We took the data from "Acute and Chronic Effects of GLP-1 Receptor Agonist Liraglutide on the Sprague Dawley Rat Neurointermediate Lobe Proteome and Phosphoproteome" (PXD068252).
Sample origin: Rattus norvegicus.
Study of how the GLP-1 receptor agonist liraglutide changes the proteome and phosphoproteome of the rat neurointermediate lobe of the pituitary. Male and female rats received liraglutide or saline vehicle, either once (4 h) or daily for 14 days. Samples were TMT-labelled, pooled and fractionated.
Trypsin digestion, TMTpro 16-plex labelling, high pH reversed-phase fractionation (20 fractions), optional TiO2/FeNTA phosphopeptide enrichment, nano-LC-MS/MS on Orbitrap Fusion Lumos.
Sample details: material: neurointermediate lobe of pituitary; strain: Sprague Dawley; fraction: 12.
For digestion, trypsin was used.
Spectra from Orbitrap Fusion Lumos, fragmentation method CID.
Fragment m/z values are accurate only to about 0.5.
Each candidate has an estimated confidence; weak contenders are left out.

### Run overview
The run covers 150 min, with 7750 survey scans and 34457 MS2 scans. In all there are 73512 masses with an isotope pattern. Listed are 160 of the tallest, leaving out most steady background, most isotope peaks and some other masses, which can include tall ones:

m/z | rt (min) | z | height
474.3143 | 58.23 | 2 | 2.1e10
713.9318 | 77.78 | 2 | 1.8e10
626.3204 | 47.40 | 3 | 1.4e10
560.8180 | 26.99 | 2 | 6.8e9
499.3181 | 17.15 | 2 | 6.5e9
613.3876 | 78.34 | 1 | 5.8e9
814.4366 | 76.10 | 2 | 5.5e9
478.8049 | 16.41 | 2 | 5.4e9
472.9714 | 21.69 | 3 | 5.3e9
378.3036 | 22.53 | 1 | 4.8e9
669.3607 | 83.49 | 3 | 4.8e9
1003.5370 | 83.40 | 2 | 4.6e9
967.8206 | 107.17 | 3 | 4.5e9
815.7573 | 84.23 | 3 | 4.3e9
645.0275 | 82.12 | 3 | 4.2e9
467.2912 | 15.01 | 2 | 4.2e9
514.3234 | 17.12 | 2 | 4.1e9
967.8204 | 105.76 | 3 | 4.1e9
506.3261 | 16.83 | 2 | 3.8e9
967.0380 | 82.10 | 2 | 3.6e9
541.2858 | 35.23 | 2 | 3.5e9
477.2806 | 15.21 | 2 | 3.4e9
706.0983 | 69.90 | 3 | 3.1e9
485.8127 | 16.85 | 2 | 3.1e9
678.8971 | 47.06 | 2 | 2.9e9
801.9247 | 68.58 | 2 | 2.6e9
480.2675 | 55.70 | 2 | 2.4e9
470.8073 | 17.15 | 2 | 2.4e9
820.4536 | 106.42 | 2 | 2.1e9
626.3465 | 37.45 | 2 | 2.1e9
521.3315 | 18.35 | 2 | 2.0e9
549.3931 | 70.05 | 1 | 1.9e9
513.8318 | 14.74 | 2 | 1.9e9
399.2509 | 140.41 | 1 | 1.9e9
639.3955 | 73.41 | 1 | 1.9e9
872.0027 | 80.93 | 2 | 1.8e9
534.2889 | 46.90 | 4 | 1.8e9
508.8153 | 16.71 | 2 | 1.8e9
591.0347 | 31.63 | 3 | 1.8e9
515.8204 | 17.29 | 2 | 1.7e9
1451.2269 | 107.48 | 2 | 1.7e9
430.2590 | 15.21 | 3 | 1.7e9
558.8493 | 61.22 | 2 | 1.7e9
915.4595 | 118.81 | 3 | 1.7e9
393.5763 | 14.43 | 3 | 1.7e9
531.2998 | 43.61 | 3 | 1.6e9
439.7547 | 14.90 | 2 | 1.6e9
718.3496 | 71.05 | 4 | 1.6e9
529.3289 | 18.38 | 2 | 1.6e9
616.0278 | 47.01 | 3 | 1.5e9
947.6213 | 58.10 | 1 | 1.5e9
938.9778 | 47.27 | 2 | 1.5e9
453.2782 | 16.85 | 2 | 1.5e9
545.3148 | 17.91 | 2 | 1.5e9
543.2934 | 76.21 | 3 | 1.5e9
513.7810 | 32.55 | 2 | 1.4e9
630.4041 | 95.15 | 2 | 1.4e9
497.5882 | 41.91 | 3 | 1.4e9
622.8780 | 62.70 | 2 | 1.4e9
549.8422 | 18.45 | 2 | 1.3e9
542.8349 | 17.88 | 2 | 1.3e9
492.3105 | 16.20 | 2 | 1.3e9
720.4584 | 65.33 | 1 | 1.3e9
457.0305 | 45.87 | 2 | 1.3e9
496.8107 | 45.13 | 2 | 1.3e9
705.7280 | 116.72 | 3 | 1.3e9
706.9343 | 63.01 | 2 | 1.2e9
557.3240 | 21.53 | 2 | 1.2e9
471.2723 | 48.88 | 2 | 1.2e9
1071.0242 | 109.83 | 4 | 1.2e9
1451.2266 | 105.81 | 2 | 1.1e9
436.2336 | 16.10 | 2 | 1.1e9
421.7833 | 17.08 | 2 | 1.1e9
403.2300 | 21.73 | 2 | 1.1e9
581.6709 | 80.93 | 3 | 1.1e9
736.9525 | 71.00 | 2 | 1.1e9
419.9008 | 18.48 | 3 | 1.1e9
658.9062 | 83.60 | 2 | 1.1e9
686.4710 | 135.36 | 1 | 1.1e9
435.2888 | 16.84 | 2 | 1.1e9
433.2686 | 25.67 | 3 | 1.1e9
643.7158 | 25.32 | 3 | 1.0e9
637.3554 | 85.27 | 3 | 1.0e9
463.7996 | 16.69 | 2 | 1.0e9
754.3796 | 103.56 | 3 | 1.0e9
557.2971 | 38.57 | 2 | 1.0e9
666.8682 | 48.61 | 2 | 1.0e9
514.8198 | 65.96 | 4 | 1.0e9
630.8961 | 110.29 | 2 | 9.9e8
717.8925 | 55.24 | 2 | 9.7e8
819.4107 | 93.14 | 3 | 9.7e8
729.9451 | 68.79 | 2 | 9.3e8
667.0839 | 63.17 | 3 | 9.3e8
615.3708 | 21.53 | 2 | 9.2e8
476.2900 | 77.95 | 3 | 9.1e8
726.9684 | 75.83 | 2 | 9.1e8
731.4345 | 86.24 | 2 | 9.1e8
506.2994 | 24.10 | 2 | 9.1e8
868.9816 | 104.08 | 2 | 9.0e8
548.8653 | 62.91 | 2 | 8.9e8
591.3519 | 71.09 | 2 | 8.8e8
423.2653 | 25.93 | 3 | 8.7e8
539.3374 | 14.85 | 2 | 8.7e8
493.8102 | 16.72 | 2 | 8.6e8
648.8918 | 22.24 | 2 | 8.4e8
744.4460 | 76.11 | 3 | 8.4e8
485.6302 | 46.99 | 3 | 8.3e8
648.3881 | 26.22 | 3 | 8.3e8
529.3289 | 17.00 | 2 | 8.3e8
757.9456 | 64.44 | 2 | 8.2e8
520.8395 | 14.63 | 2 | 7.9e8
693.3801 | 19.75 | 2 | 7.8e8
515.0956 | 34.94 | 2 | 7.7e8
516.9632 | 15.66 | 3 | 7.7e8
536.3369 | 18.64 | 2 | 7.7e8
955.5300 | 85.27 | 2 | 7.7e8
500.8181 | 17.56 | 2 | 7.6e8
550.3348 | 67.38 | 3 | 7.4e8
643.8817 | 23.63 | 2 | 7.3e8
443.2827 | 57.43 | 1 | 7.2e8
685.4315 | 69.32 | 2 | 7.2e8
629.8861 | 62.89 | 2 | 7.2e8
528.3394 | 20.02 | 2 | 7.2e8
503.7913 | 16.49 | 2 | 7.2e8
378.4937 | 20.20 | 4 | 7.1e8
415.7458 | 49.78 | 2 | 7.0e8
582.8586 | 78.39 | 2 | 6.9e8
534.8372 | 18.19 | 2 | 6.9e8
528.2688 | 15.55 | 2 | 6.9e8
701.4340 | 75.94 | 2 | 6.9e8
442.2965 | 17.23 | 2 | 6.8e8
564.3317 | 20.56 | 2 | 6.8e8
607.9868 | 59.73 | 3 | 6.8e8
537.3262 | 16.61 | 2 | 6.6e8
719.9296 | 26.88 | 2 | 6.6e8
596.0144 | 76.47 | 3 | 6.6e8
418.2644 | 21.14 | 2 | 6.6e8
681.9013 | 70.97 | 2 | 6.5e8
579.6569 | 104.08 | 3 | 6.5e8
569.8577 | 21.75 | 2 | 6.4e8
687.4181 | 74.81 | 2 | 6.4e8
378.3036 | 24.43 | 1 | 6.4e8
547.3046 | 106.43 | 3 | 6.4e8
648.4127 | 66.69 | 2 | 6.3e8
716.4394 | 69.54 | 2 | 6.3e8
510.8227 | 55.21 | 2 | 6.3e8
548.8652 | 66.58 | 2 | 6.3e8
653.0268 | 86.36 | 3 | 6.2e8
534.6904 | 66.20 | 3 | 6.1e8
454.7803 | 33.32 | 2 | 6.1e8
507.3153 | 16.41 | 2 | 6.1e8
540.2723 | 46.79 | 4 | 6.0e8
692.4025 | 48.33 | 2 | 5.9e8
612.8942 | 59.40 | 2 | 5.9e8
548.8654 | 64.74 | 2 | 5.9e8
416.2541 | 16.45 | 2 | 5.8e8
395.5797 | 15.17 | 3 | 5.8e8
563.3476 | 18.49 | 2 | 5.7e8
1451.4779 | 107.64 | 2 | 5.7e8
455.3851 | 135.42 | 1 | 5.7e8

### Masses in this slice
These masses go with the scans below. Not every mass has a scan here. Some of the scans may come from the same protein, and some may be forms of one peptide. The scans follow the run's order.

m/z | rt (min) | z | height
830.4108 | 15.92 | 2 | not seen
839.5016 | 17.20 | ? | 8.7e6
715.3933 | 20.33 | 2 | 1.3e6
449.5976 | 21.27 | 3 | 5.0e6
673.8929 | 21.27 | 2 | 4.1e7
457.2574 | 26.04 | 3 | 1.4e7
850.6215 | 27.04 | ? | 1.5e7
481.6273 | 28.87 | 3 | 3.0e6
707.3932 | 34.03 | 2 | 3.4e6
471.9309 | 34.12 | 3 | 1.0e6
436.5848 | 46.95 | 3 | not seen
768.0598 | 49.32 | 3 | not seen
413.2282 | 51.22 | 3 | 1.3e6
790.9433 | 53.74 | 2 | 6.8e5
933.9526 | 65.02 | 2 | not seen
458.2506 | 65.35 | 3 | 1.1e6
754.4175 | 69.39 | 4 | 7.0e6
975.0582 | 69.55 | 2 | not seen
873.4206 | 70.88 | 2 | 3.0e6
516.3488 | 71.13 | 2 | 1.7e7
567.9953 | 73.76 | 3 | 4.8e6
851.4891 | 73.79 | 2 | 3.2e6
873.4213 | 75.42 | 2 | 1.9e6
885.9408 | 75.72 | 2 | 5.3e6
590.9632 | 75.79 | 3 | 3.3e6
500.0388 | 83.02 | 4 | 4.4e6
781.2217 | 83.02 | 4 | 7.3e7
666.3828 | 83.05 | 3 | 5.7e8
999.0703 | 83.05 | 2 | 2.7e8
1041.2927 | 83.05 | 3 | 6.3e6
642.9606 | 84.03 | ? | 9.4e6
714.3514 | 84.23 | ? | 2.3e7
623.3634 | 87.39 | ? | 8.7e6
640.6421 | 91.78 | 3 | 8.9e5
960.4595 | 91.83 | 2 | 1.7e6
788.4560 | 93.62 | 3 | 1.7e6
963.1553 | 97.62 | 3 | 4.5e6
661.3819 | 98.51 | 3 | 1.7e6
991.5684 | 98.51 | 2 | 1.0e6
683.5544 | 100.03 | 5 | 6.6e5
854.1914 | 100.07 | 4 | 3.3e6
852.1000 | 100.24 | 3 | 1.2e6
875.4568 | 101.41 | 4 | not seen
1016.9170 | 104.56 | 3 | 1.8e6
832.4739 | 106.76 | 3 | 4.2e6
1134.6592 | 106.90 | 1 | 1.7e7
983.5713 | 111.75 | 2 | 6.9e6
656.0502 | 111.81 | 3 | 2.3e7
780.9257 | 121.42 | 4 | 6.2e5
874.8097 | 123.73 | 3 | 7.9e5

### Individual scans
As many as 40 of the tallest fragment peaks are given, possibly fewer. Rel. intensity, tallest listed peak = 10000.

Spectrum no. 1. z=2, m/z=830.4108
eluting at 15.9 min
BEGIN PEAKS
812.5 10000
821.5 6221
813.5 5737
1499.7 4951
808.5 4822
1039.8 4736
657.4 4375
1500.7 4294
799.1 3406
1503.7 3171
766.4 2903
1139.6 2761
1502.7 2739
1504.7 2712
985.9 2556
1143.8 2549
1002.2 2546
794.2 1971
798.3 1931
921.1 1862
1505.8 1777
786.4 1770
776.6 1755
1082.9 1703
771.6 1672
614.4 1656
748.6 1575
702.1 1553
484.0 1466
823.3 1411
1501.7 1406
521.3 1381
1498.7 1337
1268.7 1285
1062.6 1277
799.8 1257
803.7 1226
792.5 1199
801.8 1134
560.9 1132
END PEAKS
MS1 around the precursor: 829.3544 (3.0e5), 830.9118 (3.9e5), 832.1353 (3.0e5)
Candidate: [TMTpro]-SESSQTGTSATSGR, 65%
Source protein: Eukaryotic translation initiation factor 4B (Eif4b, Q5RKG9), if the peptide is right
Ion assignments:
- precursor-H2O++, 821.5
- y12, 1139.6
- b5, 823.3
- b2, 521.3
- y13, 1268.7

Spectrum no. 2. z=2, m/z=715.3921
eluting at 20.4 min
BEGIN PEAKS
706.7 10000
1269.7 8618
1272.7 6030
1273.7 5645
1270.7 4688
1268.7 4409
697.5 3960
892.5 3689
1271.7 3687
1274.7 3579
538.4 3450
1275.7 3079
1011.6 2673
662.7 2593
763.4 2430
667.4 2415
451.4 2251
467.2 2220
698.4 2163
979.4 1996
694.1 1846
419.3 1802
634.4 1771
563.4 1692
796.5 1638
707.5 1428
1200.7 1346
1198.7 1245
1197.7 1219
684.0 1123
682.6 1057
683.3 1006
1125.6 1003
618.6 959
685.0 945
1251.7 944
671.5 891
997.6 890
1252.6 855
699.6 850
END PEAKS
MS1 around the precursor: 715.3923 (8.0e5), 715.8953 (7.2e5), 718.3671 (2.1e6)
Candidate: [TMTpro]-NSQEESK[TMTpro], 99%
Source protein: Nitric oxide synthase 1 adaptor protein (C13h1orf226, A0ABK0M3C2)
Ion assignments:
- precursor-H2O++, 706.7
- b5, 892.5
- y2, 538.4
- y6, 1011.6
- b4, 763.4
- y3, 667.4
- y1, 451.4
- b6, 979.4
- b1, 419.3
- b3, 634.4
- y4, 796.5

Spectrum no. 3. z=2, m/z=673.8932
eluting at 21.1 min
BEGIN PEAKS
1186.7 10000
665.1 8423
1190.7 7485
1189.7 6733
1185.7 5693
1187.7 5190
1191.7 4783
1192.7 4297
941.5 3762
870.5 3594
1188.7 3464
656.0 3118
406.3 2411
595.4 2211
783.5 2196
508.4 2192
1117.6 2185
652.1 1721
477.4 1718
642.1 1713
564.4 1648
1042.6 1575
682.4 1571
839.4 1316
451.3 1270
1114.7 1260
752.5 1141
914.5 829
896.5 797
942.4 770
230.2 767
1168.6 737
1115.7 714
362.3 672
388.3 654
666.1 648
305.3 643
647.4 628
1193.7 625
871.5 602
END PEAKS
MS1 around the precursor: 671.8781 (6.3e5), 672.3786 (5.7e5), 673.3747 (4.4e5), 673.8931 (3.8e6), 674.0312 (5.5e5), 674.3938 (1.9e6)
Candidate: [TMTpro]-TASTSSGK[TMTpro], 99%
Source protein: G protein-regulated inducer of neurite outgrowth 1 (Gprin1, A0A8I6AJM0)
Ion assignments:
- precursor-H2O++, 665.1
- y7, 941.5
- y6, 870.5
- b1, 406.3
- y3, 595.4
- y5, 783.5
- y2, 508.4
- b2, 477.4
- b3, 564.4
- y4, 682.4
- b6, 839.4
- y1, 451.3
- b5, 752.5
- b7, 896.5
- y7 iso1, 942.4
- b4-H2O, 647.4
- y6 iso1, 871.5

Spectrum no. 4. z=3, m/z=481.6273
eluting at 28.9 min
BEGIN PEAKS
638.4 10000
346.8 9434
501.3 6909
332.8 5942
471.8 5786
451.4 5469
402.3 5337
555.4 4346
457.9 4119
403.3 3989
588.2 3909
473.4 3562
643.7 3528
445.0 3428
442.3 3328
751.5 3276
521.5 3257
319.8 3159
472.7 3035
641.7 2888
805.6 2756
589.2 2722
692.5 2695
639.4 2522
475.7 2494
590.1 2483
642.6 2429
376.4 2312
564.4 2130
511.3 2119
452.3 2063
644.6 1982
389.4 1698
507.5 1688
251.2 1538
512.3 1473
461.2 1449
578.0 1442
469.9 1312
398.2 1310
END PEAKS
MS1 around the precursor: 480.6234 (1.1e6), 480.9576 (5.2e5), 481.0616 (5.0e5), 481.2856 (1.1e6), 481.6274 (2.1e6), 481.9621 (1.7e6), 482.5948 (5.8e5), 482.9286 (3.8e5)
Candidate: [TMTpro]-HIHLHVLGGR, 95%; alternatively [TMTpro]-HLHIHVLGGR, 5%
Mass alone cannot separate the I and L versions.
Source protein: Adenosine 5'-monophosphoramidase HINT1 (Hint1, P62959)
Ion assignments under the best match:
- y6, 638.4
- b3++, 346.8
- y5 or y9++, 501.3
- b5++, 471.8
- y4, 402.3
- b2, 555.4
- y8++, 445.0
- b1, 442.3
- y7, 751.5
- b6++, 521.5
- y6++, 319.8
- b4, 805.6
- b3, 692.5
- y6 iso1, 639.4
- precursor-H2O+++, 475.7
- y7++, 376.4
- y5++ or y7+++, 251.2
- b7++, 578.0

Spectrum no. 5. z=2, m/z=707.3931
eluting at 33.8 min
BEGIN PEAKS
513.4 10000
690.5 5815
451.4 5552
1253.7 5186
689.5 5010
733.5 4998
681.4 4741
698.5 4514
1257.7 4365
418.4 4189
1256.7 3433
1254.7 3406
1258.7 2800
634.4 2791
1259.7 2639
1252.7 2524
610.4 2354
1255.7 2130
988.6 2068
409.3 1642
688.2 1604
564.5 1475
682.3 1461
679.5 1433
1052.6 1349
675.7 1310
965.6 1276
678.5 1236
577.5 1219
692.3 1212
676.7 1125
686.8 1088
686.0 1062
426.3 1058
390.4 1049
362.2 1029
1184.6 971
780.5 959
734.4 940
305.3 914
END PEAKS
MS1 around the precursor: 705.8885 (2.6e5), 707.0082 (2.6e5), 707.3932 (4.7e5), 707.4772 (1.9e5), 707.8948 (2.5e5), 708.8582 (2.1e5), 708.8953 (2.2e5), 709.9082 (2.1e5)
Candidate: [TMTpro]-GSGGAVPSAPGPR, 90%
Source protein: Nuclear transcription factor, X-box binding-like 1 (Nfxl1, F1LNF3)
Ion assignments:
- b6, 733.5
- y7, 681.4
- precursor-H2O++, 698.5
- b5, 634.4
- b9, 988.6
- y4-NH3, 409.3
- y7 iso1, 682.3
- y12, 1052.6
- y11, 965.6
- y4, 426.3
- b1, 362.2
- y8, 780.5
- b6 iso1, 734.4

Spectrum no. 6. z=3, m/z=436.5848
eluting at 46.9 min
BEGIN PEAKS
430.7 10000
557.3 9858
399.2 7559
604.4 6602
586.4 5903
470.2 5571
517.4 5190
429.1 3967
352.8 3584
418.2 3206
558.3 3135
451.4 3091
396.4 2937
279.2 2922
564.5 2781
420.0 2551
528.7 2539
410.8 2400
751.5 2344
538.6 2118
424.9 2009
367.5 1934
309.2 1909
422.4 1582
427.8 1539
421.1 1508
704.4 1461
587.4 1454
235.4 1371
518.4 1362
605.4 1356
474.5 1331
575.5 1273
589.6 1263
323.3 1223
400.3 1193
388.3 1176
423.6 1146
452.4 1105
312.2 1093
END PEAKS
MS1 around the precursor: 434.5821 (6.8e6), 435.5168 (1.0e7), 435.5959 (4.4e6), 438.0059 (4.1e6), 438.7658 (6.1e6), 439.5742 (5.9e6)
Candidate: [TMTpro]-LVSFSASHR, 99%
Source protein: 6-pyruvoyl tetrahydrobiopterin synthase (Pts, P27213)
Ion assignments:
- precursor-H2O+++, 430.7
- y5, 557.3
- y3, 399.2
- b3, 604.4
- b3-H2O, 586.4
- y4, 470.2
- b2, 517.4
- y6++, 352.8
- b1, 418.2
- y5 iso1, 558.3
- y7++, 396.4
- y5++, 279.2
- b5++, 420.0
- b5-H2O++, 410.8
- b4, 751.5
- b4-H2O++, 367.5
- y6, 704.4
- b3-H2O iso1, 587.4
- b2 iso1, 518.4
- b3 iso1, 605.4
- y3 iso1, 400.3
- y2, 312.2

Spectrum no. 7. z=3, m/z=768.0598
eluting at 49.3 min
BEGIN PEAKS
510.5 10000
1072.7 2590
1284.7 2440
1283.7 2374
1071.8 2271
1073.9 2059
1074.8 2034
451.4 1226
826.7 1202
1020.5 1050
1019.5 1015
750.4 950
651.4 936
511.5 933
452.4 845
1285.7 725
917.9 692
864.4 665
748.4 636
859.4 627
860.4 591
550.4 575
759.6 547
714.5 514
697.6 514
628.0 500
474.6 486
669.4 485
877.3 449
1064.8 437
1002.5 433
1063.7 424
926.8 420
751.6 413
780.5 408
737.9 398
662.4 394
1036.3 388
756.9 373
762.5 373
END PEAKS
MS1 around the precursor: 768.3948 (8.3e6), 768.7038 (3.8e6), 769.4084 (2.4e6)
Candidate: [TMTpro]-GC[Carbamidomethyl]RPEDPNYEETVK[TMTpro], 99%
Source protein: TNF receptor-associated factor 6 (Traf6, B5DF45)
Ion assignments:
- b6++, 510.5
- y6, 1072.7
- y8, 1283.7
- y6 iso1, 1073.9
- y1, 451.4
- b11++, 826.7
- b6, 1019.5
- y3, 651.4
- y2, 550.4
- b9++, 697.6
- b6-NH3, 1002.5
- y4, 780.5

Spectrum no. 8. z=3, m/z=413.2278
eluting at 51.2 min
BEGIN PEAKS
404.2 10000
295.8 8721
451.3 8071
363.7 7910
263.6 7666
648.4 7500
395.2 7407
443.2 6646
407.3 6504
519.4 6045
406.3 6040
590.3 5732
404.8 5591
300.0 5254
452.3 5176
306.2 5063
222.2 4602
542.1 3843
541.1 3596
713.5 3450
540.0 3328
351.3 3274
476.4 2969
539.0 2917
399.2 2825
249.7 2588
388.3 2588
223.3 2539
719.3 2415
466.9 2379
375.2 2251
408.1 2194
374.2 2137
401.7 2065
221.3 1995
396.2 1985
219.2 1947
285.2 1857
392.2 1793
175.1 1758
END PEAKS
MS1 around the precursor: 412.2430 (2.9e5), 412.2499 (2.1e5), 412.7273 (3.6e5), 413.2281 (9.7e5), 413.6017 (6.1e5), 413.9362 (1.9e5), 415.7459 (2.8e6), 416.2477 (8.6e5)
Candidate: [TMTpro]-TIEFHMR, 99%
Source protein: Beta-sarcoglycan (Sgcb, A0ABK0L580)
Ion assignments:
- y4++, 295.8
- b3, 648.4
- y3, 443.2
- precursor-H2O+++, 407.3
- b2, 519.4
- b1, 406.3
- y4, 590.3
- y2, 306.2
- y3++, 222.2
- y5, 719.3
- b5++, 466.9
- y1, 175.1

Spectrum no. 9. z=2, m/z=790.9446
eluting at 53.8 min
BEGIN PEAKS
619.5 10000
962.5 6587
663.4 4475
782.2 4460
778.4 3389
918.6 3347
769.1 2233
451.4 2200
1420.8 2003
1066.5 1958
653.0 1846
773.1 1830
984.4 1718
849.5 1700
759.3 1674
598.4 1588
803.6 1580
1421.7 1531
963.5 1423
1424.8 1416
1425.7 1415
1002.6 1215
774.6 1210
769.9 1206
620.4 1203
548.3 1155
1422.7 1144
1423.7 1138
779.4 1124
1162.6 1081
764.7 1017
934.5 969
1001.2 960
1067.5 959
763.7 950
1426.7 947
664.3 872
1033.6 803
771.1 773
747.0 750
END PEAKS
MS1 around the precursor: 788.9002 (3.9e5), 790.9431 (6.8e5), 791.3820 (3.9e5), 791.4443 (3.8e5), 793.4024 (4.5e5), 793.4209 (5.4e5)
Candidate: [TMTpro]-NEN[Deamidated]DAIPAK[TMTpro], 99%
Source protein: Afadin (Afdn, O35889)
Ion assignments:
- y3, 619.5
- b6, 962.5
- b3, 663.4
- precursor-H2O++, 782.2
- b4, 778.4
- y6, 918.6
- y1, 451.4
- b5, 849.5
- y5, 803.6
- b6 iso1, 963.5
- y3 iso1, 620.4
- b2, 548.3
- b4 iso1, 779.4
- y8, 1162.6
- a6, 934.5
- b3 iso1, 664.3
- y7, 1033.6

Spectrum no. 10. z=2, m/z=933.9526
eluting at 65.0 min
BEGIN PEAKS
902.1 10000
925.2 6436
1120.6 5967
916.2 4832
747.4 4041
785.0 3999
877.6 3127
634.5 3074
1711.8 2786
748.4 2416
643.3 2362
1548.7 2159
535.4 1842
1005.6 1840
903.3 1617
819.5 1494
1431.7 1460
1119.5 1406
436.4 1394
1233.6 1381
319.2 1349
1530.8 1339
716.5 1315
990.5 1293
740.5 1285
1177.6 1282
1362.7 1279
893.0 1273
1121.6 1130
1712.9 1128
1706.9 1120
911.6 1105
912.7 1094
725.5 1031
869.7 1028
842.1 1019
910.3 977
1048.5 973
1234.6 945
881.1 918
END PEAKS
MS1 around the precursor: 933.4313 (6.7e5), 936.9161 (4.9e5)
Candidate: [TMTpro]-MVVNEGADGGQSVYH, 99%
Source protein: Adenosine 5'-monophosphoramidase HINT1 (Hint1, P62959)
Ion assignments:
- precursor-H2O++, 925.2
- b8, 1120.6
- y7, 747.4
- b5, 877.6
- b3, 634.5
- b14, 1711.8
- b13, 1548.7
- b2, 535.4
- b7, 1005.6
- y14, 1431.7
- y11, 1119.5
- b1, 436.4
- y12, 1233.6
- y2, 319.2
- b13-H2O, 1530.8
- y14++, 716.5
- y10, 990.5
- b9, 1177.6
- b11, 1362.7
- b8 iso1, 1121.6
- b14 iso1, 1712.9

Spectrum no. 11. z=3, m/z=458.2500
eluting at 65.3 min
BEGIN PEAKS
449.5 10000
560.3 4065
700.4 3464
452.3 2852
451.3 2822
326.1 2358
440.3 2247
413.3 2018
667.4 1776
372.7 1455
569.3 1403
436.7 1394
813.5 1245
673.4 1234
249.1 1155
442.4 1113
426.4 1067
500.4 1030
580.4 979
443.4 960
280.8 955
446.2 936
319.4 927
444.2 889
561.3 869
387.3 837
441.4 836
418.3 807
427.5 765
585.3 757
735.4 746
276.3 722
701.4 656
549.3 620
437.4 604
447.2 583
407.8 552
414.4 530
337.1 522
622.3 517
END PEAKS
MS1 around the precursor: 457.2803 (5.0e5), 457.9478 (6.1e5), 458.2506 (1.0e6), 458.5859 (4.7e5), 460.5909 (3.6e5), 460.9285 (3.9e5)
Candidate: [TMTpro]-YTMIFHTR, 98%
Source protein: Beta-1,4-galactosyltransferase 4 (B4galt4, Q66HH1)
Ion assignments:
- y4, 560.3
- b3, 700.4
- precursor-H2O+++, 452.3
- a1, 440.3
- y3, 413.3
- b2, 569.3
- b4, 813.5
- y5, 673.4
- y4++, 280.8
- y4 iso1, 561.3
- y2, 276.3
- b3 iso1, 701.4
- b6++, 549.3
- y3 iso1, 414.4
- y5++, 337.1

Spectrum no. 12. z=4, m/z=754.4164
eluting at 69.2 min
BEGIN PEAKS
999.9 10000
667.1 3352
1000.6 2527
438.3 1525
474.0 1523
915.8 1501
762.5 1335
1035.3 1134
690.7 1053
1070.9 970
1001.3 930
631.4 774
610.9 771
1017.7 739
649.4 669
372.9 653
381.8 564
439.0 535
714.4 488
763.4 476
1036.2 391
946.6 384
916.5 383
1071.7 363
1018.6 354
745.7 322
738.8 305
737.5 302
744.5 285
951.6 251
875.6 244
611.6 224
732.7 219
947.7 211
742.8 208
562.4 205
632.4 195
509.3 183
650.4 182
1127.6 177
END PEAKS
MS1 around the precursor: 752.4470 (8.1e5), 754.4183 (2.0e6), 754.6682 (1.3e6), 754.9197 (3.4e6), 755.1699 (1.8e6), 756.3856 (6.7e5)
Candidate: [TMTpro]-GAESILAAPAPQQHQERPGAVAIGSVR, 90%
Source protein: Ataxin 2-like (Atxn2l, A0A0G2JYE0)
Ion assignments:
- y19++, 999.9
- y19+++, 667.1
- b8-NH3, 1000.6
- b6++, 438.3
- b7++, 474.0
- y17++, 915.8
- b5, 762.5
- y20++, 1035.3
- y20+++, 690.7
- y21++, 1070.9
- b4-H2O, 631.4
- b8, 1017.7
- b4, 649.4
- b5 iso1, 763.4
- b7, 946.6
- b8 iso1, 1018.6
- b5-H2O, 744.5
- b6, 875.6
- b7 iso1, 947.7
- b3, 562.4
- b4-H2O iso1, 632.4
- b4 iso1, 650.4

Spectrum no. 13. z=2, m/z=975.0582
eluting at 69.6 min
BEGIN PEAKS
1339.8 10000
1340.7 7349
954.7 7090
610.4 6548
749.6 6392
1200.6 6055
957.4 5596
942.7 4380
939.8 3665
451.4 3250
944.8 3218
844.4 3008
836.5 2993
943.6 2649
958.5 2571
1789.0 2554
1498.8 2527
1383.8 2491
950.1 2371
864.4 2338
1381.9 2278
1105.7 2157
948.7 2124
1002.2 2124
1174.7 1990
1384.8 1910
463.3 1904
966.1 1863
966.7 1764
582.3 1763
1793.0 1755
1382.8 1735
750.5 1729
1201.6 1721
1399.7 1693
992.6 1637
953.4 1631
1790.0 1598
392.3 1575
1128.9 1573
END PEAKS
Candidate: [TMTpro]-SAFPHLQDAQVK[TMTpro], 99%
Source protein: Exportin-1 (Xpo1, Q80U96)
Ion assignments:
- y9, 1339.8
- y9 iso1, 1340.7
- b3, 610.4
- y4, 749.6
- b8, 1200.6
- b6, 957.4
- y1, 451.4
- b5, 844.4
- b6 iso1, 958.5
- b11, 1498.8
- y5, 864.4
- b10-H2O, 1381.9
- y7, 1105.7
- b2, 463.3
- precursor-H2O++, 966.1
- a3, 582.3
- y4 iso1, 750.5
- b8 iso1, 1201.6
- b10, 1399.7
- y6, 992.6
- b1, 392.3

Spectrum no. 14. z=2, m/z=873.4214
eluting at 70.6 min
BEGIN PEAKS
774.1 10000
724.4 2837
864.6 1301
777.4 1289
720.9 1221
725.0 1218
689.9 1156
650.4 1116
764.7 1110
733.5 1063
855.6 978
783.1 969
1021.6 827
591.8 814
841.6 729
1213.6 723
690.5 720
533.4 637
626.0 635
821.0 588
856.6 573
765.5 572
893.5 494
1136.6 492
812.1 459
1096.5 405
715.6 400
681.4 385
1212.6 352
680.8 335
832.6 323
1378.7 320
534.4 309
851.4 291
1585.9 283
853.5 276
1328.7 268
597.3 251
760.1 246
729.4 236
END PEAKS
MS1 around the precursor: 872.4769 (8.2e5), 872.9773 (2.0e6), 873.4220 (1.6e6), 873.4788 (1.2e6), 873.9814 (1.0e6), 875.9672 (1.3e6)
Candidate: [TMTpro]-M[Oxidation]VVNEGADGGQSVY, 90%
Source protein: Adenosine 5'-monophosphoramidase HINT1 (Hint1, P62959)
Ion assignments:
- precursor-H2O++, 864.6
- b3, 650.4
- b7, 1021.6
- b2-H2O, 533.4
- b5, 893.5
- b8, 1136.6
- y11, 1096.5
- b11, 1378.7
- y9, 853.5

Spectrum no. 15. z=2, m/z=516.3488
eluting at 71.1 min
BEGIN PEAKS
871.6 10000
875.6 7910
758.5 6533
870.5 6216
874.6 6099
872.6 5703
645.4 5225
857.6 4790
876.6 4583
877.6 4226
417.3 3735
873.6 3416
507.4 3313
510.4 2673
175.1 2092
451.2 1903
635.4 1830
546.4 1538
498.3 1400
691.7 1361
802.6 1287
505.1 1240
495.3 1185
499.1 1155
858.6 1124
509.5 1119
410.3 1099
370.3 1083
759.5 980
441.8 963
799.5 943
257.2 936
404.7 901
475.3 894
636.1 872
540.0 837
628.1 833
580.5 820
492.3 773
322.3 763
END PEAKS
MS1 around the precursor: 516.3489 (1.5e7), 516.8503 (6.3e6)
Candidate: [TMTpro]-GLAVLVR, 95%
Source protein: 4'-phosphopantetheine phosphatase (Pank4, Q923S8)
Ion assignments:
- b5, 758.5
- b4, 645.4
- b6, 857.6
- precursor-H2O++, 507.4
- y1, 175.1
- b3, 546.4
- b6 iso1, 858.6
- y3-NH3, 370.3
- b5 iso1, 759.5
- y2-NH3, 257.2
- b2, 475.3

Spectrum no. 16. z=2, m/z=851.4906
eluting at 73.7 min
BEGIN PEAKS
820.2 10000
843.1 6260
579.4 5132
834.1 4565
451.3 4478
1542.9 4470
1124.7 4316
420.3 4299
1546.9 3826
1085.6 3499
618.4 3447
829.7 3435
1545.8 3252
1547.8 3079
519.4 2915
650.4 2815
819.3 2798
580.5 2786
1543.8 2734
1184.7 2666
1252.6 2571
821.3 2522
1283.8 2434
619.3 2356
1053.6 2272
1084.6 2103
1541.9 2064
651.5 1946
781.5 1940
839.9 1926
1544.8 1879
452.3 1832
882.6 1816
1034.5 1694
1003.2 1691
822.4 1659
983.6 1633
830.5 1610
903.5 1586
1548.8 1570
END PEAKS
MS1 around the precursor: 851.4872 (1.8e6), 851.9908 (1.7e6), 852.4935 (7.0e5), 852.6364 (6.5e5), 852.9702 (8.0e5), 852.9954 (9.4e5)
Candidate: [TMTpro]-DVVTTTMAGAK[TMTpro], 99%
Source protein: Perilipin (Plin2, A0A8I6AJ35)
Ion assignments:
- y3, 579.4
- y1, 451.3
- b1, 420.3
- b3, 618.4
- b2, 519.4
- y4, 650.4
- y8, 1084.6
- y5, 781.5
- y1 iso1, 452.3
- y6, 882.6
- y7, 983.6
- b6-H2O, 903.5

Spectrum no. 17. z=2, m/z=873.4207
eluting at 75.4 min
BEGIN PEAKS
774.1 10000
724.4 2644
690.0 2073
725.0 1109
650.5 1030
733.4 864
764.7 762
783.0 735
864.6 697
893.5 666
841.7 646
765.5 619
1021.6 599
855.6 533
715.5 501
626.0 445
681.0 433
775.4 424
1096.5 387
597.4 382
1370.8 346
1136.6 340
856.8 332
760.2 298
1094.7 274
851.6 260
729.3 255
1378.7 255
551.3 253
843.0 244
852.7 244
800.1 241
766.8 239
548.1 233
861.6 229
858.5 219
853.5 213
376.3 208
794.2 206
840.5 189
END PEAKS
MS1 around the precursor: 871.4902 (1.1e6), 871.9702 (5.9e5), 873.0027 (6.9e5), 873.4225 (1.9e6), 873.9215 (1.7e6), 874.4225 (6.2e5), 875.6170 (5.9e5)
The same precursor as scan 14, but 5 min later. The peaks in common include scan 14's b3, b5, b7, b8, b11 and y11.
Candidate: [TMTpro]-M[Oxidation]VVNEGADGGQSVY, 99%
Source protein: Adenosine 5'-monophosphoramidase HINT1 (Hint1, P62959)
Ion assignments:
- y7, 725.0
- b3, 650.5
- precursor-H2O++, 864.6
- b5, 893.5
- b7, 1021.6
- y11, 1096.5
- b8, 1136.6
- b11, 1378.7
- b2, 551.3

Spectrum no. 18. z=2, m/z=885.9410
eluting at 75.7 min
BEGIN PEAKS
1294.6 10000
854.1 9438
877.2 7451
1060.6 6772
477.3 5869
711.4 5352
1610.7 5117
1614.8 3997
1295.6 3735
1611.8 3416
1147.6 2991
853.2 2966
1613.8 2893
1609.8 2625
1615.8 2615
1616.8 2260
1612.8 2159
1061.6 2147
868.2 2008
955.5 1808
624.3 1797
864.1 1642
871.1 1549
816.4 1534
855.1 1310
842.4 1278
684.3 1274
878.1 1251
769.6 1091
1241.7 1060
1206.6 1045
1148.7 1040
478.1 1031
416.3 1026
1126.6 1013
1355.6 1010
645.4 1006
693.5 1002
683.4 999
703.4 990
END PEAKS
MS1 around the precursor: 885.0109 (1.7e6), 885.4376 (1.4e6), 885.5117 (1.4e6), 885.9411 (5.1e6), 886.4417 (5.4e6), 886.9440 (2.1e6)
Candidate: [TMTpro]-GDFSPFGNTQGPSR, 90%
Source protein: Rab3 GTPase-activating protein non-catalytic subunit (Rab3gap2, Q5U1Z0)
Ion assignments:
- y12, 1294.6
- precursor-H2O++, 877.2
- y10, 1060.6
- b2, 477.3
- b4, 711.4
- y12 iso1, 1295.6
- y11, 1147.6
- y10 iso1, 1061.6
- b6, 955.5
- b3, 624.3
- y8, 816.4
- y11 iso1, 1148.7
- y4, 416.3
- b8, 1126.6
- b10, 1355.6
- y6, 645.4
- b4-H2O, 693.5
- a4, 683.4

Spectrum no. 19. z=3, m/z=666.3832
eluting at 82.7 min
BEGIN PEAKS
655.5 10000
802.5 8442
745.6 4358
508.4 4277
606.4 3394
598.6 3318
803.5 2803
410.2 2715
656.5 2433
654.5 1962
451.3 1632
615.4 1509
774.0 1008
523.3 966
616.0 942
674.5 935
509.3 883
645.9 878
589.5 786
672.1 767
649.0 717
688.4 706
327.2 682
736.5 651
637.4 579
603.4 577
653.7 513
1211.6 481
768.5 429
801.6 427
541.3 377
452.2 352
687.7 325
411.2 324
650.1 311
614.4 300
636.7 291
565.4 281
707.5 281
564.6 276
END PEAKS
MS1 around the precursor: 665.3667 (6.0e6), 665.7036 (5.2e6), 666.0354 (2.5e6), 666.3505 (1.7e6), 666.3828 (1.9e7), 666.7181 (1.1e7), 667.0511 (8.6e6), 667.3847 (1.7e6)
Candidate: [TMTpro]-AQVAQPGGDTIFGK[TMTpro], 99%
Source protein: Adenosine 5'-monophosphoramidase HINT1 (Hint1, P62959)
Ion assignments:
- y3, 655.5
- b5, 802.5
- b12++, 745.6
- y2, 508.4
- b10-H2O++, 606.4
- y9++, 598.6
- b5 iso1, 803.5
- y3 iso1, 656.5
- y1, 451.3
- b10++, 615.4
- b13++, 774.0
- b4, 674.5
- y2 iso1, 509.3
- y9-H2O++, 589.5
- b11++, 672.1
- b12-H2O++, 736.5
- y3-H2O, 637.4
- b3, 603.4
- b10-H2O, 1211.6
- y4, 768.5
- y1 iso1, 452.2

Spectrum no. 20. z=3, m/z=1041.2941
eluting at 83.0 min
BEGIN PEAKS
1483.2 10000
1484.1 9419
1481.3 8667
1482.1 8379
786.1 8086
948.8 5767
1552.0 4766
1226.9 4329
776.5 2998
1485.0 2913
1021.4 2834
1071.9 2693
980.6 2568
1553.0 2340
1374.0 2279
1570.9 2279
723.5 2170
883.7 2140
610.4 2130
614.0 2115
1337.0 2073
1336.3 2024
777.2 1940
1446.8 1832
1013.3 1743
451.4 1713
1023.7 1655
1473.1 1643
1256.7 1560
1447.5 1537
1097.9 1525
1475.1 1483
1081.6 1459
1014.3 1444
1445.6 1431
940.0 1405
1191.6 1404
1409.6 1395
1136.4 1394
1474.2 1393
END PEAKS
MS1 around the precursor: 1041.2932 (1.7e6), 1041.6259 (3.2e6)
Candidate: [TMTpro]-AAYLQETGK[TMTpro]PLDETLK[TMTpro]K[TMTpro], 99%
Source protein: Annexin A1 (Anxa1, P07150)
Ion assignments:
- b9++, 786.1
- b12++, 948.8
- y8, 1552.0
- y5, 1226.9
- y8++, 776.5
- y10++, 1021.4
- y11++, 1071.9
- b6, 980.6
- y8 iso1, 1553.0
- y16++, 1374.0
- b9, 1570.9
- b4, 723.5
- y2, 883.7
- b3, 610.4
- y5++, 614.0
- b16++, 1336.3
- b13++, 1013.3
- y1, 451.4
- y14++, 1256.7
- y4, 1097.9
- b7, 1081.6
- y12++, 1136.4

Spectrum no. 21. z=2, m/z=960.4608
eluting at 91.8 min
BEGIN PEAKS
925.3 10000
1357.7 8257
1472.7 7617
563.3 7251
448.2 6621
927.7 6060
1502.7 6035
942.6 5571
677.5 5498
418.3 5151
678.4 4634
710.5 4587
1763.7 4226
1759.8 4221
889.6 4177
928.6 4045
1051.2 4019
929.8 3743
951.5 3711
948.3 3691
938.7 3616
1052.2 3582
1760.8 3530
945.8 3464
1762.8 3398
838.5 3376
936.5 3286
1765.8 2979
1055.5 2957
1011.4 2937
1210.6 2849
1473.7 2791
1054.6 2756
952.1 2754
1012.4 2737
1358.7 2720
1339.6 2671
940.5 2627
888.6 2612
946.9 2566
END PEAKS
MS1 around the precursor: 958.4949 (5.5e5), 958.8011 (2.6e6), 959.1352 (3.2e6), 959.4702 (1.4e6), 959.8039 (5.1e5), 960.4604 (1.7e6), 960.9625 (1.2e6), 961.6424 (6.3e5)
Candidate: [TMTpro]-LYEQEQFDDWSR, 99%
Source protein: Cytoplasmic dynein 2 heavy chain 1 (Dync2h1, Q9JJ79)
Ion assignments:
- b8, 1357.7
- b9, 1472.7
- y4, 563.3
- y3, 448.2
- y11, 1502.7
- b1, 418.3
- b3, 710.5
- precursor-H2O++, 951.5
- b4, 838.5
- y9, 1210.6
- b9 iso1, 1473.7
- b8 iso1, 1358.7
- y10, 1339.6

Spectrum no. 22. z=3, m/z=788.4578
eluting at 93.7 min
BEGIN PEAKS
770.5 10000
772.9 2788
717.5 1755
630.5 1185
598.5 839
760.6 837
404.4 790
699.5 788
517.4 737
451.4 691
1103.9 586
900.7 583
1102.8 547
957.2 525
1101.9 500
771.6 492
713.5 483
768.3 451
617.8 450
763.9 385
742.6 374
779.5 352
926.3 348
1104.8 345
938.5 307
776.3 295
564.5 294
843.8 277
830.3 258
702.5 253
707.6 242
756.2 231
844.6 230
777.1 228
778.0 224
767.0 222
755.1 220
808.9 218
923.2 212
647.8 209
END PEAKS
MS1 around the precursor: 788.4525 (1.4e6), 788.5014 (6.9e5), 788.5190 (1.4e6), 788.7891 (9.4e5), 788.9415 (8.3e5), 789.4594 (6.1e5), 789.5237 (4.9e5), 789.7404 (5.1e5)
Candidate: [TMTpro]-VDK[TMTpro]EDVMTC[Carbamidomethyl]LIK[TMTpro], 90%
Source protein: 4'-phosphopantetheine phosphatase (Pank4, Q923S8)
Ion assignments:
- b5++, 598.5
- b1, 404.4
- y1, 451.4
- b10++, 900.7
- b11++, 957.2
- b7++, 713.5
- b8++, 763.9
- y5, 938.5
- y2, 564.5
- y10++, 923.2

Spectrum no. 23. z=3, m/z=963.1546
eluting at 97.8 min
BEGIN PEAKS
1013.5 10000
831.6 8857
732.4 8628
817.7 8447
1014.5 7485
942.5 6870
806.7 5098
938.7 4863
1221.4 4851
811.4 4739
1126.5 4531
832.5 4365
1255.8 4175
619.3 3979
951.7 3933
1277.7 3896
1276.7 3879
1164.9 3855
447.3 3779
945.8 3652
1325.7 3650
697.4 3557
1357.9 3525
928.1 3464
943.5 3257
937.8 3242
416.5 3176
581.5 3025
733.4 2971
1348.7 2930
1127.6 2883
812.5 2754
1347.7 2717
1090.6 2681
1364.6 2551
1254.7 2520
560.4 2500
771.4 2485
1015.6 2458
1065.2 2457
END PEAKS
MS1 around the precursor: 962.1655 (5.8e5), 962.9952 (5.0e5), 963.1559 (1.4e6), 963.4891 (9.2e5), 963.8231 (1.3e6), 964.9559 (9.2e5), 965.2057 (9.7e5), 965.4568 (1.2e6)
Candidate: [TMTpro]-ENALVQMADASQAQIAMNHLSGQR, 99%
Source protein: Polypyrimidine tract-binding protein 3 (Ptbp3, Q9Z118)
Ion assignments:
- y9, 1013.5
- b5, 831.6
- b4, 732.4
- b13++, 817.7
- y9 iso1, 1014.5
- y8, 942.5
- y15++, 806.7
- b20++, 1221.4
- y7, 811.4
- y10, 1126.5
- b5 iso1, 832.5
- b21-H2O++, 1255.8
- b3, 619.3
- b9 iso1, 1277.7
- b9, 1276.7
- b19++, 1164.9
- y4, 447.3
- y12, 1325.7
- y6, 697.4
- y8 iso1, 943.5
- b15++, 937.8
- b4 iso1, 733.4
- y10 iso1, 1127.6
- y7 iso1, 812.5
- b10, 1347.7
- b7, 1090.6
- y11, 1254.7
- y5, 560.4
- y14++, 771.4

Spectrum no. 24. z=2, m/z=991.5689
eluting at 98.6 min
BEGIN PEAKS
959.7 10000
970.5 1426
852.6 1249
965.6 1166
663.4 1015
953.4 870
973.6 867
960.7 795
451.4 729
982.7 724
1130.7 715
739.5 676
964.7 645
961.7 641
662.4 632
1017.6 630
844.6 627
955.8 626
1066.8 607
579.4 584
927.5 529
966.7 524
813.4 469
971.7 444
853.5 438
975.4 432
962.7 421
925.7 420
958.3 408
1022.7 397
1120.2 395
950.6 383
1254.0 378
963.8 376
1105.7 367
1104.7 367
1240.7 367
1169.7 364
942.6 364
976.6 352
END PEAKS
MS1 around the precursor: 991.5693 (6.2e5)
Candidate: [TMTpro]-YSALILGM[Oxidation]AYGAK[TMTpro], 99%
Source protein: ATP synthase F(0) complex subunit e, mitochondrial (Atp5me, P29419)
Ion assignments:
- b5, 852.6
- b6, 965.6
- y1, 451.4
- precursor-H2O++, 982.7
- y8, 1130.7
- b4, 739.5
- y7, 1017.6
- y3, 579.4
- b6 iso1, 966.7
- y5, 813.4
- b5 iso1, 853.5
- b7, 1022.7
- b9, 1240.7
- b8, 1169.7

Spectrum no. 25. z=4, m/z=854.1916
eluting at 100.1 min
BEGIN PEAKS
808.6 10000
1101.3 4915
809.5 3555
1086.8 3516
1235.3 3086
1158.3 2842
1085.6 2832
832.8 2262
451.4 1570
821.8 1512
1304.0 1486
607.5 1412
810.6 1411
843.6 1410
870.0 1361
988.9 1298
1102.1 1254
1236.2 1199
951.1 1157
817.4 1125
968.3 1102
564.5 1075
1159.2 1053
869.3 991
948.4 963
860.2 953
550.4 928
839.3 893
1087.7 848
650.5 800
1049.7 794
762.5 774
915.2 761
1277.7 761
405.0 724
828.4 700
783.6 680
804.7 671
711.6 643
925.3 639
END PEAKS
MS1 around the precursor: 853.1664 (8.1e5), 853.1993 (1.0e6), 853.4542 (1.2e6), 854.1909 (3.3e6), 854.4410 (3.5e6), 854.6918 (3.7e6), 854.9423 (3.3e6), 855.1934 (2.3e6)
Candidate: [TMTpro]-TTPTGWTLDQC[Carbamidomethyl]IQTGVDNPGHPFIK[TMTpro] and a sodium ion in place of a proton (+21.982 Da), position not fixed by the fragments, 90%
Source protein: Creatine kinase U-type, mitochondrial (Ckmt1, P25809)
Ion assignments:
- y4, 808.6
- b17++, 1101.3
- y4 iso1, 809.5
- b20++, 1235.3
- b18++, 1158.3
- y1, 451.4
- b21++, 1304.0
- y8++, 607.5
- y2, 564.5
- b6, 948.4
- y7++, 550.4
- b7, 1049.7
- b5, 762.5
- b9, 1277.7
- y4++, 405.0
- y12++, 804.7
- y3, 711.6
- y14++, 925.3

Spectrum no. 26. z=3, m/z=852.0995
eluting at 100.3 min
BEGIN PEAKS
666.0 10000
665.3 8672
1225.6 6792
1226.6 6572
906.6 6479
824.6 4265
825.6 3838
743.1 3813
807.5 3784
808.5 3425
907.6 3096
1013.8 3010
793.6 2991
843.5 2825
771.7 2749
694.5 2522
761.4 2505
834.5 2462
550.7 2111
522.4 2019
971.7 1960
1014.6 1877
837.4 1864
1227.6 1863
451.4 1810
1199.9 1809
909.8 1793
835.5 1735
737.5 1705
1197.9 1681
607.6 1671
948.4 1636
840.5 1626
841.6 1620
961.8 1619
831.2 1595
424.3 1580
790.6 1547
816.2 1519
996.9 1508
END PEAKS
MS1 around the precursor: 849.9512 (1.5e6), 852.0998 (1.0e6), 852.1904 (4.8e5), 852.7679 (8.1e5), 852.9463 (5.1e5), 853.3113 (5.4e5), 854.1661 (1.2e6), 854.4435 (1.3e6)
Candidate: [TMTpro]-NFQIVHGNDPDYIVMQFGR, 99%
Source protein: Tubby-like protein (Tulp3, F1M656)
Ion assignments:
- b9++, 665.3
- y10, 1225.6
- y10 iso1, 1226.6
- b5, 906.6
- b4, 807.5
- b5 iso1, 907.6
- y8, 1013.8
- b11++, 771.7
- b3, 694.5
- y14+++ or b7++, 550.7
- b6++, 522.4
- b13++, 909.8
- y6, 737.5
- b4-NH3, 790.6

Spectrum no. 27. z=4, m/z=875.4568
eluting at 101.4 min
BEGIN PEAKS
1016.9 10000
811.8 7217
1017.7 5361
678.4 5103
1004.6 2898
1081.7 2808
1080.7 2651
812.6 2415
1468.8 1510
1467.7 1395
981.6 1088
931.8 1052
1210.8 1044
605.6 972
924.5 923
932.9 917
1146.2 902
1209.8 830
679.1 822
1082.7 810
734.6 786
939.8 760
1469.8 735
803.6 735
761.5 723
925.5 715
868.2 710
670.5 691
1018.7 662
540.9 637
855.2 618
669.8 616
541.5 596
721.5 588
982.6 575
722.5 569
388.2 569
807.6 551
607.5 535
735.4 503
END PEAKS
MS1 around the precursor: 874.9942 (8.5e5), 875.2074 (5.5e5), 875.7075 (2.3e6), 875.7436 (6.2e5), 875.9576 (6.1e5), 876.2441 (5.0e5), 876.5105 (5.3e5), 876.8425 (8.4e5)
Candidate: [TMTpro]-LIDDYGVEEEPAELPEGTSLTVDN[Deamidated]K[TMTpro]R, 85%
Source protein: Transcriptional activator protein Pur-alpha (Fragments) (Pura, P86252)
Ion assignments:
- y16++, 1016.9
- y12++, 811.8
- y16+++, 678.4
- b7, 1080.7
- b10 iso1, 1468.8
- b10, 1467.7
- b6, 981.6
- b8++, 605.6
- b5, 924.5
- b8, 1209.8
- b4, 761.5
- y13++, 868.2
- b7++, 540.9
- b6 iso1, 982.6
- y2, 607.5

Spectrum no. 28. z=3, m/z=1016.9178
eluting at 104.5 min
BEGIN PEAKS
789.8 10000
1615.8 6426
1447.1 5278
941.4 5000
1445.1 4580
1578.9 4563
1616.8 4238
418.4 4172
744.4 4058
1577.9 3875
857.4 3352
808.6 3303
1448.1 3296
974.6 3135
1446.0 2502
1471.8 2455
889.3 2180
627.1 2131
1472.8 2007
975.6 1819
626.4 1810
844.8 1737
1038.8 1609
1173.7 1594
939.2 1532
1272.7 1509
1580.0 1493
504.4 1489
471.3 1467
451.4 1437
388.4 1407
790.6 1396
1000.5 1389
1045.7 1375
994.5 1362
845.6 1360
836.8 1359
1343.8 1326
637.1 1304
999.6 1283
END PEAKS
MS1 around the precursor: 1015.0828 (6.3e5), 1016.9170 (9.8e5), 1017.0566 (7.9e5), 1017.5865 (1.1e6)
Candidate: [Acetyl]-ADEIAK[TMTpro]AQVAQPGGDTIFGK[TMTpro]IIR, 90%
Source protein: Adenosine 5'-monophosphoramidase HINT1 (Hint1, P62959)
Ion assignments:
- y12++, 789.8
- y21+++ or b16-H2O++, 941.4
- y12 iso1, 1578.9
- y12, 1577.9
- b6, 974.6
- b11, 1471.8
- y14++, 889.3
- b11 iso1, 1472.8
- b6 iso1, 975.6
- y15+++ or y8++, 626.4
- b8, 1173.7
- b9, 1272.7
- b4, 471.3
- b7, 1045.7
- y18+++, 836.8
- b10, 1343.8
- b9++, 637.1

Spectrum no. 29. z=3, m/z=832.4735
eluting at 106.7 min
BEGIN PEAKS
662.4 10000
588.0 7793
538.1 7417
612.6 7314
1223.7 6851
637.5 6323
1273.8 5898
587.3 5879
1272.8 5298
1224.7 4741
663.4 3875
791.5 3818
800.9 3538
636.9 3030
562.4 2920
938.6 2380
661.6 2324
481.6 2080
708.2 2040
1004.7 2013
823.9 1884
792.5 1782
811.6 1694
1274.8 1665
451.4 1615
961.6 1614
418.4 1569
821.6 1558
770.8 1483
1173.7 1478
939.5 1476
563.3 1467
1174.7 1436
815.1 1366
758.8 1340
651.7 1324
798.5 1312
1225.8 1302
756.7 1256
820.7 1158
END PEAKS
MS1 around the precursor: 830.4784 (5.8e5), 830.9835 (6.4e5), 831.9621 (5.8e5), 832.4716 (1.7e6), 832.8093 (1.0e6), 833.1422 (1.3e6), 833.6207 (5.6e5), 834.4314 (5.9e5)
Candidate: [TMTpro]-LPPGEYIVVPSTFEPNK[TMTpro], 99%
Source protein: Calpain-1 catalytic subunit (Capn1, P97571)
Ion assignments:
- y3, 662.4
- y8++, 612.6
- y8, 1223.7
- b8++, 587.3
- b9, 1272.8
- y8 iso1, 1224.7
- y3 iso1, 663.4
- y4, 791.5
- b9++, 636.9
- y5, 938.6
- y4 iso1, 792.5
- y1, 451.4
- b6, 961.6
- b1, 418.4
- b12-H2O++, 770.8
- b8, 1173.7
- y5 iso1, 939.5
- b5, 798.5

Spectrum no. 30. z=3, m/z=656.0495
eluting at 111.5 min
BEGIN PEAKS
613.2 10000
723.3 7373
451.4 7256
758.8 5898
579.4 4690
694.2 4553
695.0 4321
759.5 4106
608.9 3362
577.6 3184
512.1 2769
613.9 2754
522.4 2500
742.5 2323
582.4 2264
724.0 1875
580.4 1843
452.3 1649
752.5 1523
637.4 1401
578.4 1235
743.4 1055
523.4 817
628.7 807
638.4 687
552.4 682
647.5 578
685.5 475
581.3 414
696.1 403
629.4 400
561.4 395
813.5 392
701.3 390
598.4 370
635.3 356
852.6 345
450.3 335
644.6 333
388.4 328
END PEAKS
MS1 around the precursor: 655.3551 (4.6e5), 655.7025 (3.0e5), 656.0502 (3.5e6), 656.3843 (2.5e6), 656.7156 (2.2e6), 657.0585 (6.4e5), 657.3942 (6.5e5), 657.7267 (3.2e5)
Relative to scan 24, the neutral mass is about 16.00 Da lighter. Shared peaks include that scan's b5, y1, y3 and y5.
Candidate: [TMTpro]-YSALILGMAYGAK[TMTpro], 99%
Source protein: ATP synthase F(0) complex subunit e, mitochondrial (Atp5me, P29419)
Ion assignments:
- b9++, 613.2
- b11++, 723.3
- y1, 451.4
- b12++, 758.8
- y3, 579.4
- b8++, 577.6
- b7++, 512.1
- y2, 522.4
- y4, 742.5
- y3 iso1, 580.4
- y1 iso1, 452.3
- y4 iso1, 743.4
- y2 iso1, 523.4
- b10-H2O++, 685.5
- y3-H2O, 561.4
- y5, 813.5
- a3, 598.4
- b5, 852.6

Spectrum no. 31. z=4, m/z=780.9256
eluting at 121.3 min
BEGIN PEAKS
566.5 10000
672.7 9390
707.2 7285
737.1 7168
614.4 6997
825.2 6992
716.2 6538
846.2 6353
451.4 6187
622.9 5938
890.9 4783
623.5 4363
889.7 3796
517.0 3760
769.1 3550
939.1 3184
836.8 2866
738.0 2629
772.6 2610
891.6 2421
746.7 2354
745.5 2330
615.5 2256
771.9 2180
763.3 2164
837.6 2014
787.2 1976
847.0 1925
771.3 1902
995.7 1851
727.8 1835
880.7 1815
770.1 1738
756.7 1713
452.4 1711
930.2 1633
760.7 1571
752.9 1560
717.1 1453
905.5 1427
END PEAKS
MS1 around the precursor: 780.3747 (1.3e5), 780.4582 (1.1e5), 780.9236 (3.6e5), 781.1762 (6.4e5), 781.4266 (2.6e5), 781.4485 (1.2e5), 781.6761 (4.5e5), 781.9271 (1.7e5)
Candidate: [TMTpro]-ISALQSAGVIVSMSPAQLGTC[Carbamidomethyl]MYK[TMTpro], 90%
Source protein: Succinate--CoA ligase [ADP/GDP-forming] subunit alpha, mitochondrial (Suclg1, P13086)
Ion assignments:
- b12-H2O++, 707.2
- y10++, 737.1
- y2, 614.4
- b14++, 825.2
- b12++, 716.2
- y12++, 846.2
- y1, 451.4
- y13++, 889.7
- y14++, 939.1
- b13-H2O++, 772.6
- y3, 745.5
- y2 iso1, 615.5
- y15++, 995.7
- y1 iso1, 452.4
- y14-H2O++, 930.2
- y4, 905.5

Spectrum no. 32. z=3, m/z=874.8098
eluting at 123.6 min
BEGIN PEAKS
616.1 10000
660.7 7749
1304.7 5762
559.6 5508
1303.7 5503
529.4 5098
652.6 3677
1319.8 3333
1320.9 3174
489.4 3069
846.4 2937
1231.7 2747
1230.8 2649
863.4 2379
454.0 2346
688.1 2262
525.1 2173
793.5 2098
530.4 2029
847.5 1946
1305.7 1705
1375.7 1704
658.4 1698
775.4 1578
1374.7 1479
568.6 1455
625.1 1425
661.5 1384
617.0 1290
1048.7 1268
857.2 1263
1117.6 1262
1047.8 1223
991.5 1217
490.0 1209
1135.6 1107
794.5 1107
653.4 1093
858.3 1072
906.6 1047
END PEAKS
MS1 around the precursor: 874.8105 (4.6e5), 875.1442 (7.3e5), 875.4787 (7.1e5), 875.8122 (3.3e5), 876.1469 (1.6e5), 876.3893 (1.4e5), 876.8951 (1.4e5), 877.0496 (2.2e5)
Candidate: [TMTpro]-EVFLLAASIAPAGSGFEEPGTVR, 90%
Source protein: ADP-ribosylation factor like GTPase 10 (Arl10, A0A8I6AS90)
Ion assignments:
- b10++, 660.7
- y13, 1303.7
- y5, 529.4
- y13++, 652.6
- b10, 1319.8
- b10 iso1, 1320.9
- b6++, 489.4
- b9-H2O, 1230.8
- b5++, 454.0
- y14++, 688.1
- b7++, 525.1
- b4, 793.5
- y5 iso1, 530.4
- y6, 658.4
- y14, 1374.7
- y11++ or b8++, 568.6
- b9++, 625.1
- b7, 1048.7
- b8-H2O or y11-H2O, 1117.6
- b18++, 1047.8
- y9, 991.5
- y11, 1135.6
- b4 iso1, 794.5
- b5, 906.6

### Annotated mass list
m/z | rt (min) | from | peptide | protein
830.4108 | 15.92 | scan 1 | [TMTpro]-SESSQTGTSATSGR (uncertain) | Eif4b, if the peptide is right
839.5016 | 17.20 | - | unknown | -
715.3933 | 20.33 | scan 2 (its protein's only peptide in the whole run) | [TMTpro]-NSQEESK[TMTpro] | C13h1orf226 (rests on one peptide)
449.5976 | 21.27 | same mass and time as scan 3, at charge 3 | [TMTpro]-TASTSSGK[TMTpro] | Gprin1
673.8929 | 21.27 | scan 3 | [TMTpro]-TASTSSGK[TMTpro] | Gprin1
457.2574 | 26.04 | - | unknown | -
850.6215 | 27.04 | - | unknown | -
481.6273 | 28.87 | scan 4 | [TMTpro]-HIHLHVLGGR | Hint1
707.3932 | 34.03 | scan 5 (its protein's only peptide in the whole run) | [TMTpro]-GSGGAVPSAPGPR | Nfxl1 (rests on one peptide)
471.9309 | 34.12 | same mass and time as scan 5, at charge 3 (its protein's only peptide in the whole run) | [TMTpro]-GSGGAVPSAPGPR | Nfxl1 (rests on one peptide)
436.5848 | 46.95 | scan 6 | [TMTpro]-LVSFSASHR | Pts
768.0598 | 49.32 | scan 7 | [TMTpro]-GC[Carbamidomethyl]RPEDPNYEETVK[TMTpro] | Traf6
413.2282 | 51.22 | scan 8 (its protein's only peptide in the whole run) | [TMTpro]-TIEFHMR | Sgcb (rests on one peptide)
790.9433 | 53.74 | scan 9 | [TMTpro]-NEN[Deamidated]DAIPAK[TMTpro] | Afdn
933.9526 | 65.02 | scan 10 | [TMTpro]-MVVNEGADGGQSVYH | Hint1
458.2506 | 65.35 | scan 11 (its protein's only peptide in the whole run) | [TMTpro]-YTMIFHTR | B4galt4 (rests on one peptide)
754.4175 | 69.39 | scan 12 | [TMTpro]-GAESILAAPAPQQHQERPGAVAIGSVR | Atxn2l
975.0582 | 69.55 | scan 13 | [TMTpro]-SAFPHLQDAQVK[TMTpro] | Xpo1
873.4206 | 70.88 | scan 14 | [TMTpro]-M[Oxidation]VVNEGADGGQSVY | Hint1
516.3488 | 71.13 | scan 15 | [TMTpro]-GLAVLVR | Pank4
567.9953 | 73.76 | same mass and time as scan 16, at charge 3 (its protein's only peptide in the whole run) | [TMTpro]-DVVTTTMAGAK[TMTpro] | Plin2 (rests on one peptide)
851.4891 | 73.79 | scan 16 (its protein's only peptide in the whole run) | [TMTpro]-DVVTTTMAGAK[TMTpro] | Plin2 (rests on one peptide)
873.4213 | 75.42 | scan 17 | [TMTpro]-M[Oxidation]VVNEGADGGQSVY | Hint1
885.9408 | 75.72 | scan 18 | [TMTpro]-GDFSPFGNTQGPSR | Rab3gap2
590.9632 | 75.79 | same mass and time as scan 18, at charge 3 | [TMTpro]-GDFSPFGNTQGPSR | Rab3gap2
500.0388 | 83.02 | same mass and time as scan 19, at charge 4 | [TMTpro]-AQVAQPGGDTIFGK[TMTpro] | Hint1
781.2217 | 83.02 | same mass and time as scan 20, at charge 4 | [TMTpro]-AAYLQETGK[TMTpro]PLDETLK[TMTpro]K[TMTpro] | Anxa1
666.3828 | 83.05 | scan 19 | [TMTpro]-AQVAQPGGDTIFGK[TMTpro] | Hint1
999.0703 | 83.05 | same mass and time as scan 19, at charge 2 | [TMTpro]-AQVAQPGGDTIFGK[TMTpro] | Hint1
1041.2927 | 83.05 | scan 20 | [TMTpro]-AAYLQETGK[TMTpro]PLDETLK[TMTpro]K[TMTpro] | Anxa1
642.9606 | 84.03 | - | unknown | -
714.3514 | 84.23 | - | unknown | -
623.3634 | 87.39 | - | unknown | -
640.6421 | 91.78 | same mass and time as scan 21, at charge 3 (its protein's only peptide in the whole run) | [TMTpro]-LYEQEQFDDWSR | Dync2h1 (rests on one peptide)
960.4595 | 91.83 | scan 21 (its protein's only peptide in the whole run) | [TMTpro]-LYEQEQFDDWSR | Dync2h1 (rests on one peptide)
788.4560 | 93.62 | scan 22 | [TMTpro]-VDK[TMTpro]EDVMTC[Carbamidomethyl]LIK[TMTpro] | Pank4
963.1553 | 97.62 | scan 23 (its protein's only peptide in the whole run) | [TMTpro]-ENALVQMADASQAQIAMNHLSGQR | Ptbp3 (rests on one peptide)
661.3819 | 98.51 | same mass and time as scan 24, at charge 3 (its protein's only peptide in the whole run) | [TMTpro]-YSALILGM[Oxidation]AYGAK[TMTpro] | Atp5me (rests on one peptide)
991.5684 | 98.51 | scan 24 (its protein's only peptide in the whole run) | [TMTpro]-YSALILGM[Oxidation]AYGAK[TMTpro] | Atp5me (rests on one peptide)
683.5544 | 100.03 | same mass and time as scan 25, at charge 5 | [TMTpro]-TTPTGWTLDQC[Carbamidomethyl]IQTGVDNPGHPFIK[TMTpro] and a sodium ion in place of a proton (+21.982 Da), position not fixed by the fragments | Ckmt1
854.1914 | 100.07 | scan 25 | [TMTpro]-TTPTGWTLDQC[Carbamidomethyl]IQTGVDNPGHPFIK[TMTpro] with a sodium ion in place of a proton (+21.982 Da); the site is not settled | Ckmt1
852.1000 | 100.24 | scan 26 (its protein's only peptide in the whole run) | [TMTpro]-NFQIVHGNDPDYIVMQFGR | Tulp3 (rests on one peptide)
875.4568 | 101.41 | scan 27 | [TMTpro]-LIDDYGVEEEPAELPEGTSLTVDN[Deamidated]K[TMTpro]R | Pura
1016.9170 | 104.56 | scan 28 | [Acetyl]-ADEIAK[TMTpro]AQVAQPGGDTIFGK[TMTpro]IIR | Hint1
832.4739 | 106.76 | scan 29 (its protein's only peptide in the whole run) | [TMTpro]-LPPGEYIVVPSTFEPNK[TMTpro] | Capn1 (rests on one peptide)
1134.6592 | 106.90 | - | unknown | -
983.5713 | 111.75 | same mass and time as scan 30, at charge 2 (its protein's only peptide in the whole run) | [TMTpro]-YSALILGMAYGAK[TMTpro] | Atp5me (rests on one peptide)
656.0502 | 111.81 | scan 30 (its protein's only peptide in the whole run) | [TMTpro]-YSALILGMAYGAK[TMTpro] | Atp5me (rests on one peptide)
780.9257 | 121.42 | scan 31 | [TMTpro]-ISALQSAGVIVSMSPAQLGTC[Carbamidomethyl]MYK[TMTpro] | Suclg1
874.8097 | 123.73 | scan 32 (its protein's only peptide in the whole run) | [TMTpro]-EVFLLAASIAPAGSGFEEPGTVR | Arl10 (rests on one peptide)

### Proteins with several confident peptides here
- Scans 4, 10, 14, 17, 19 and 28: 5 peptides of Adenosine 5'-monophosphoramidase HINT1 (Hint1, P62959). These scans cover residues 2-24 and 96-119 of its 126 residues.
- Scans 15 and 22: 2 peptides of 4'-phosphopantetheine phosphatase (Pank4, Q923S8). These scans cover residues 142-153 and 708-714 of its 773 residues.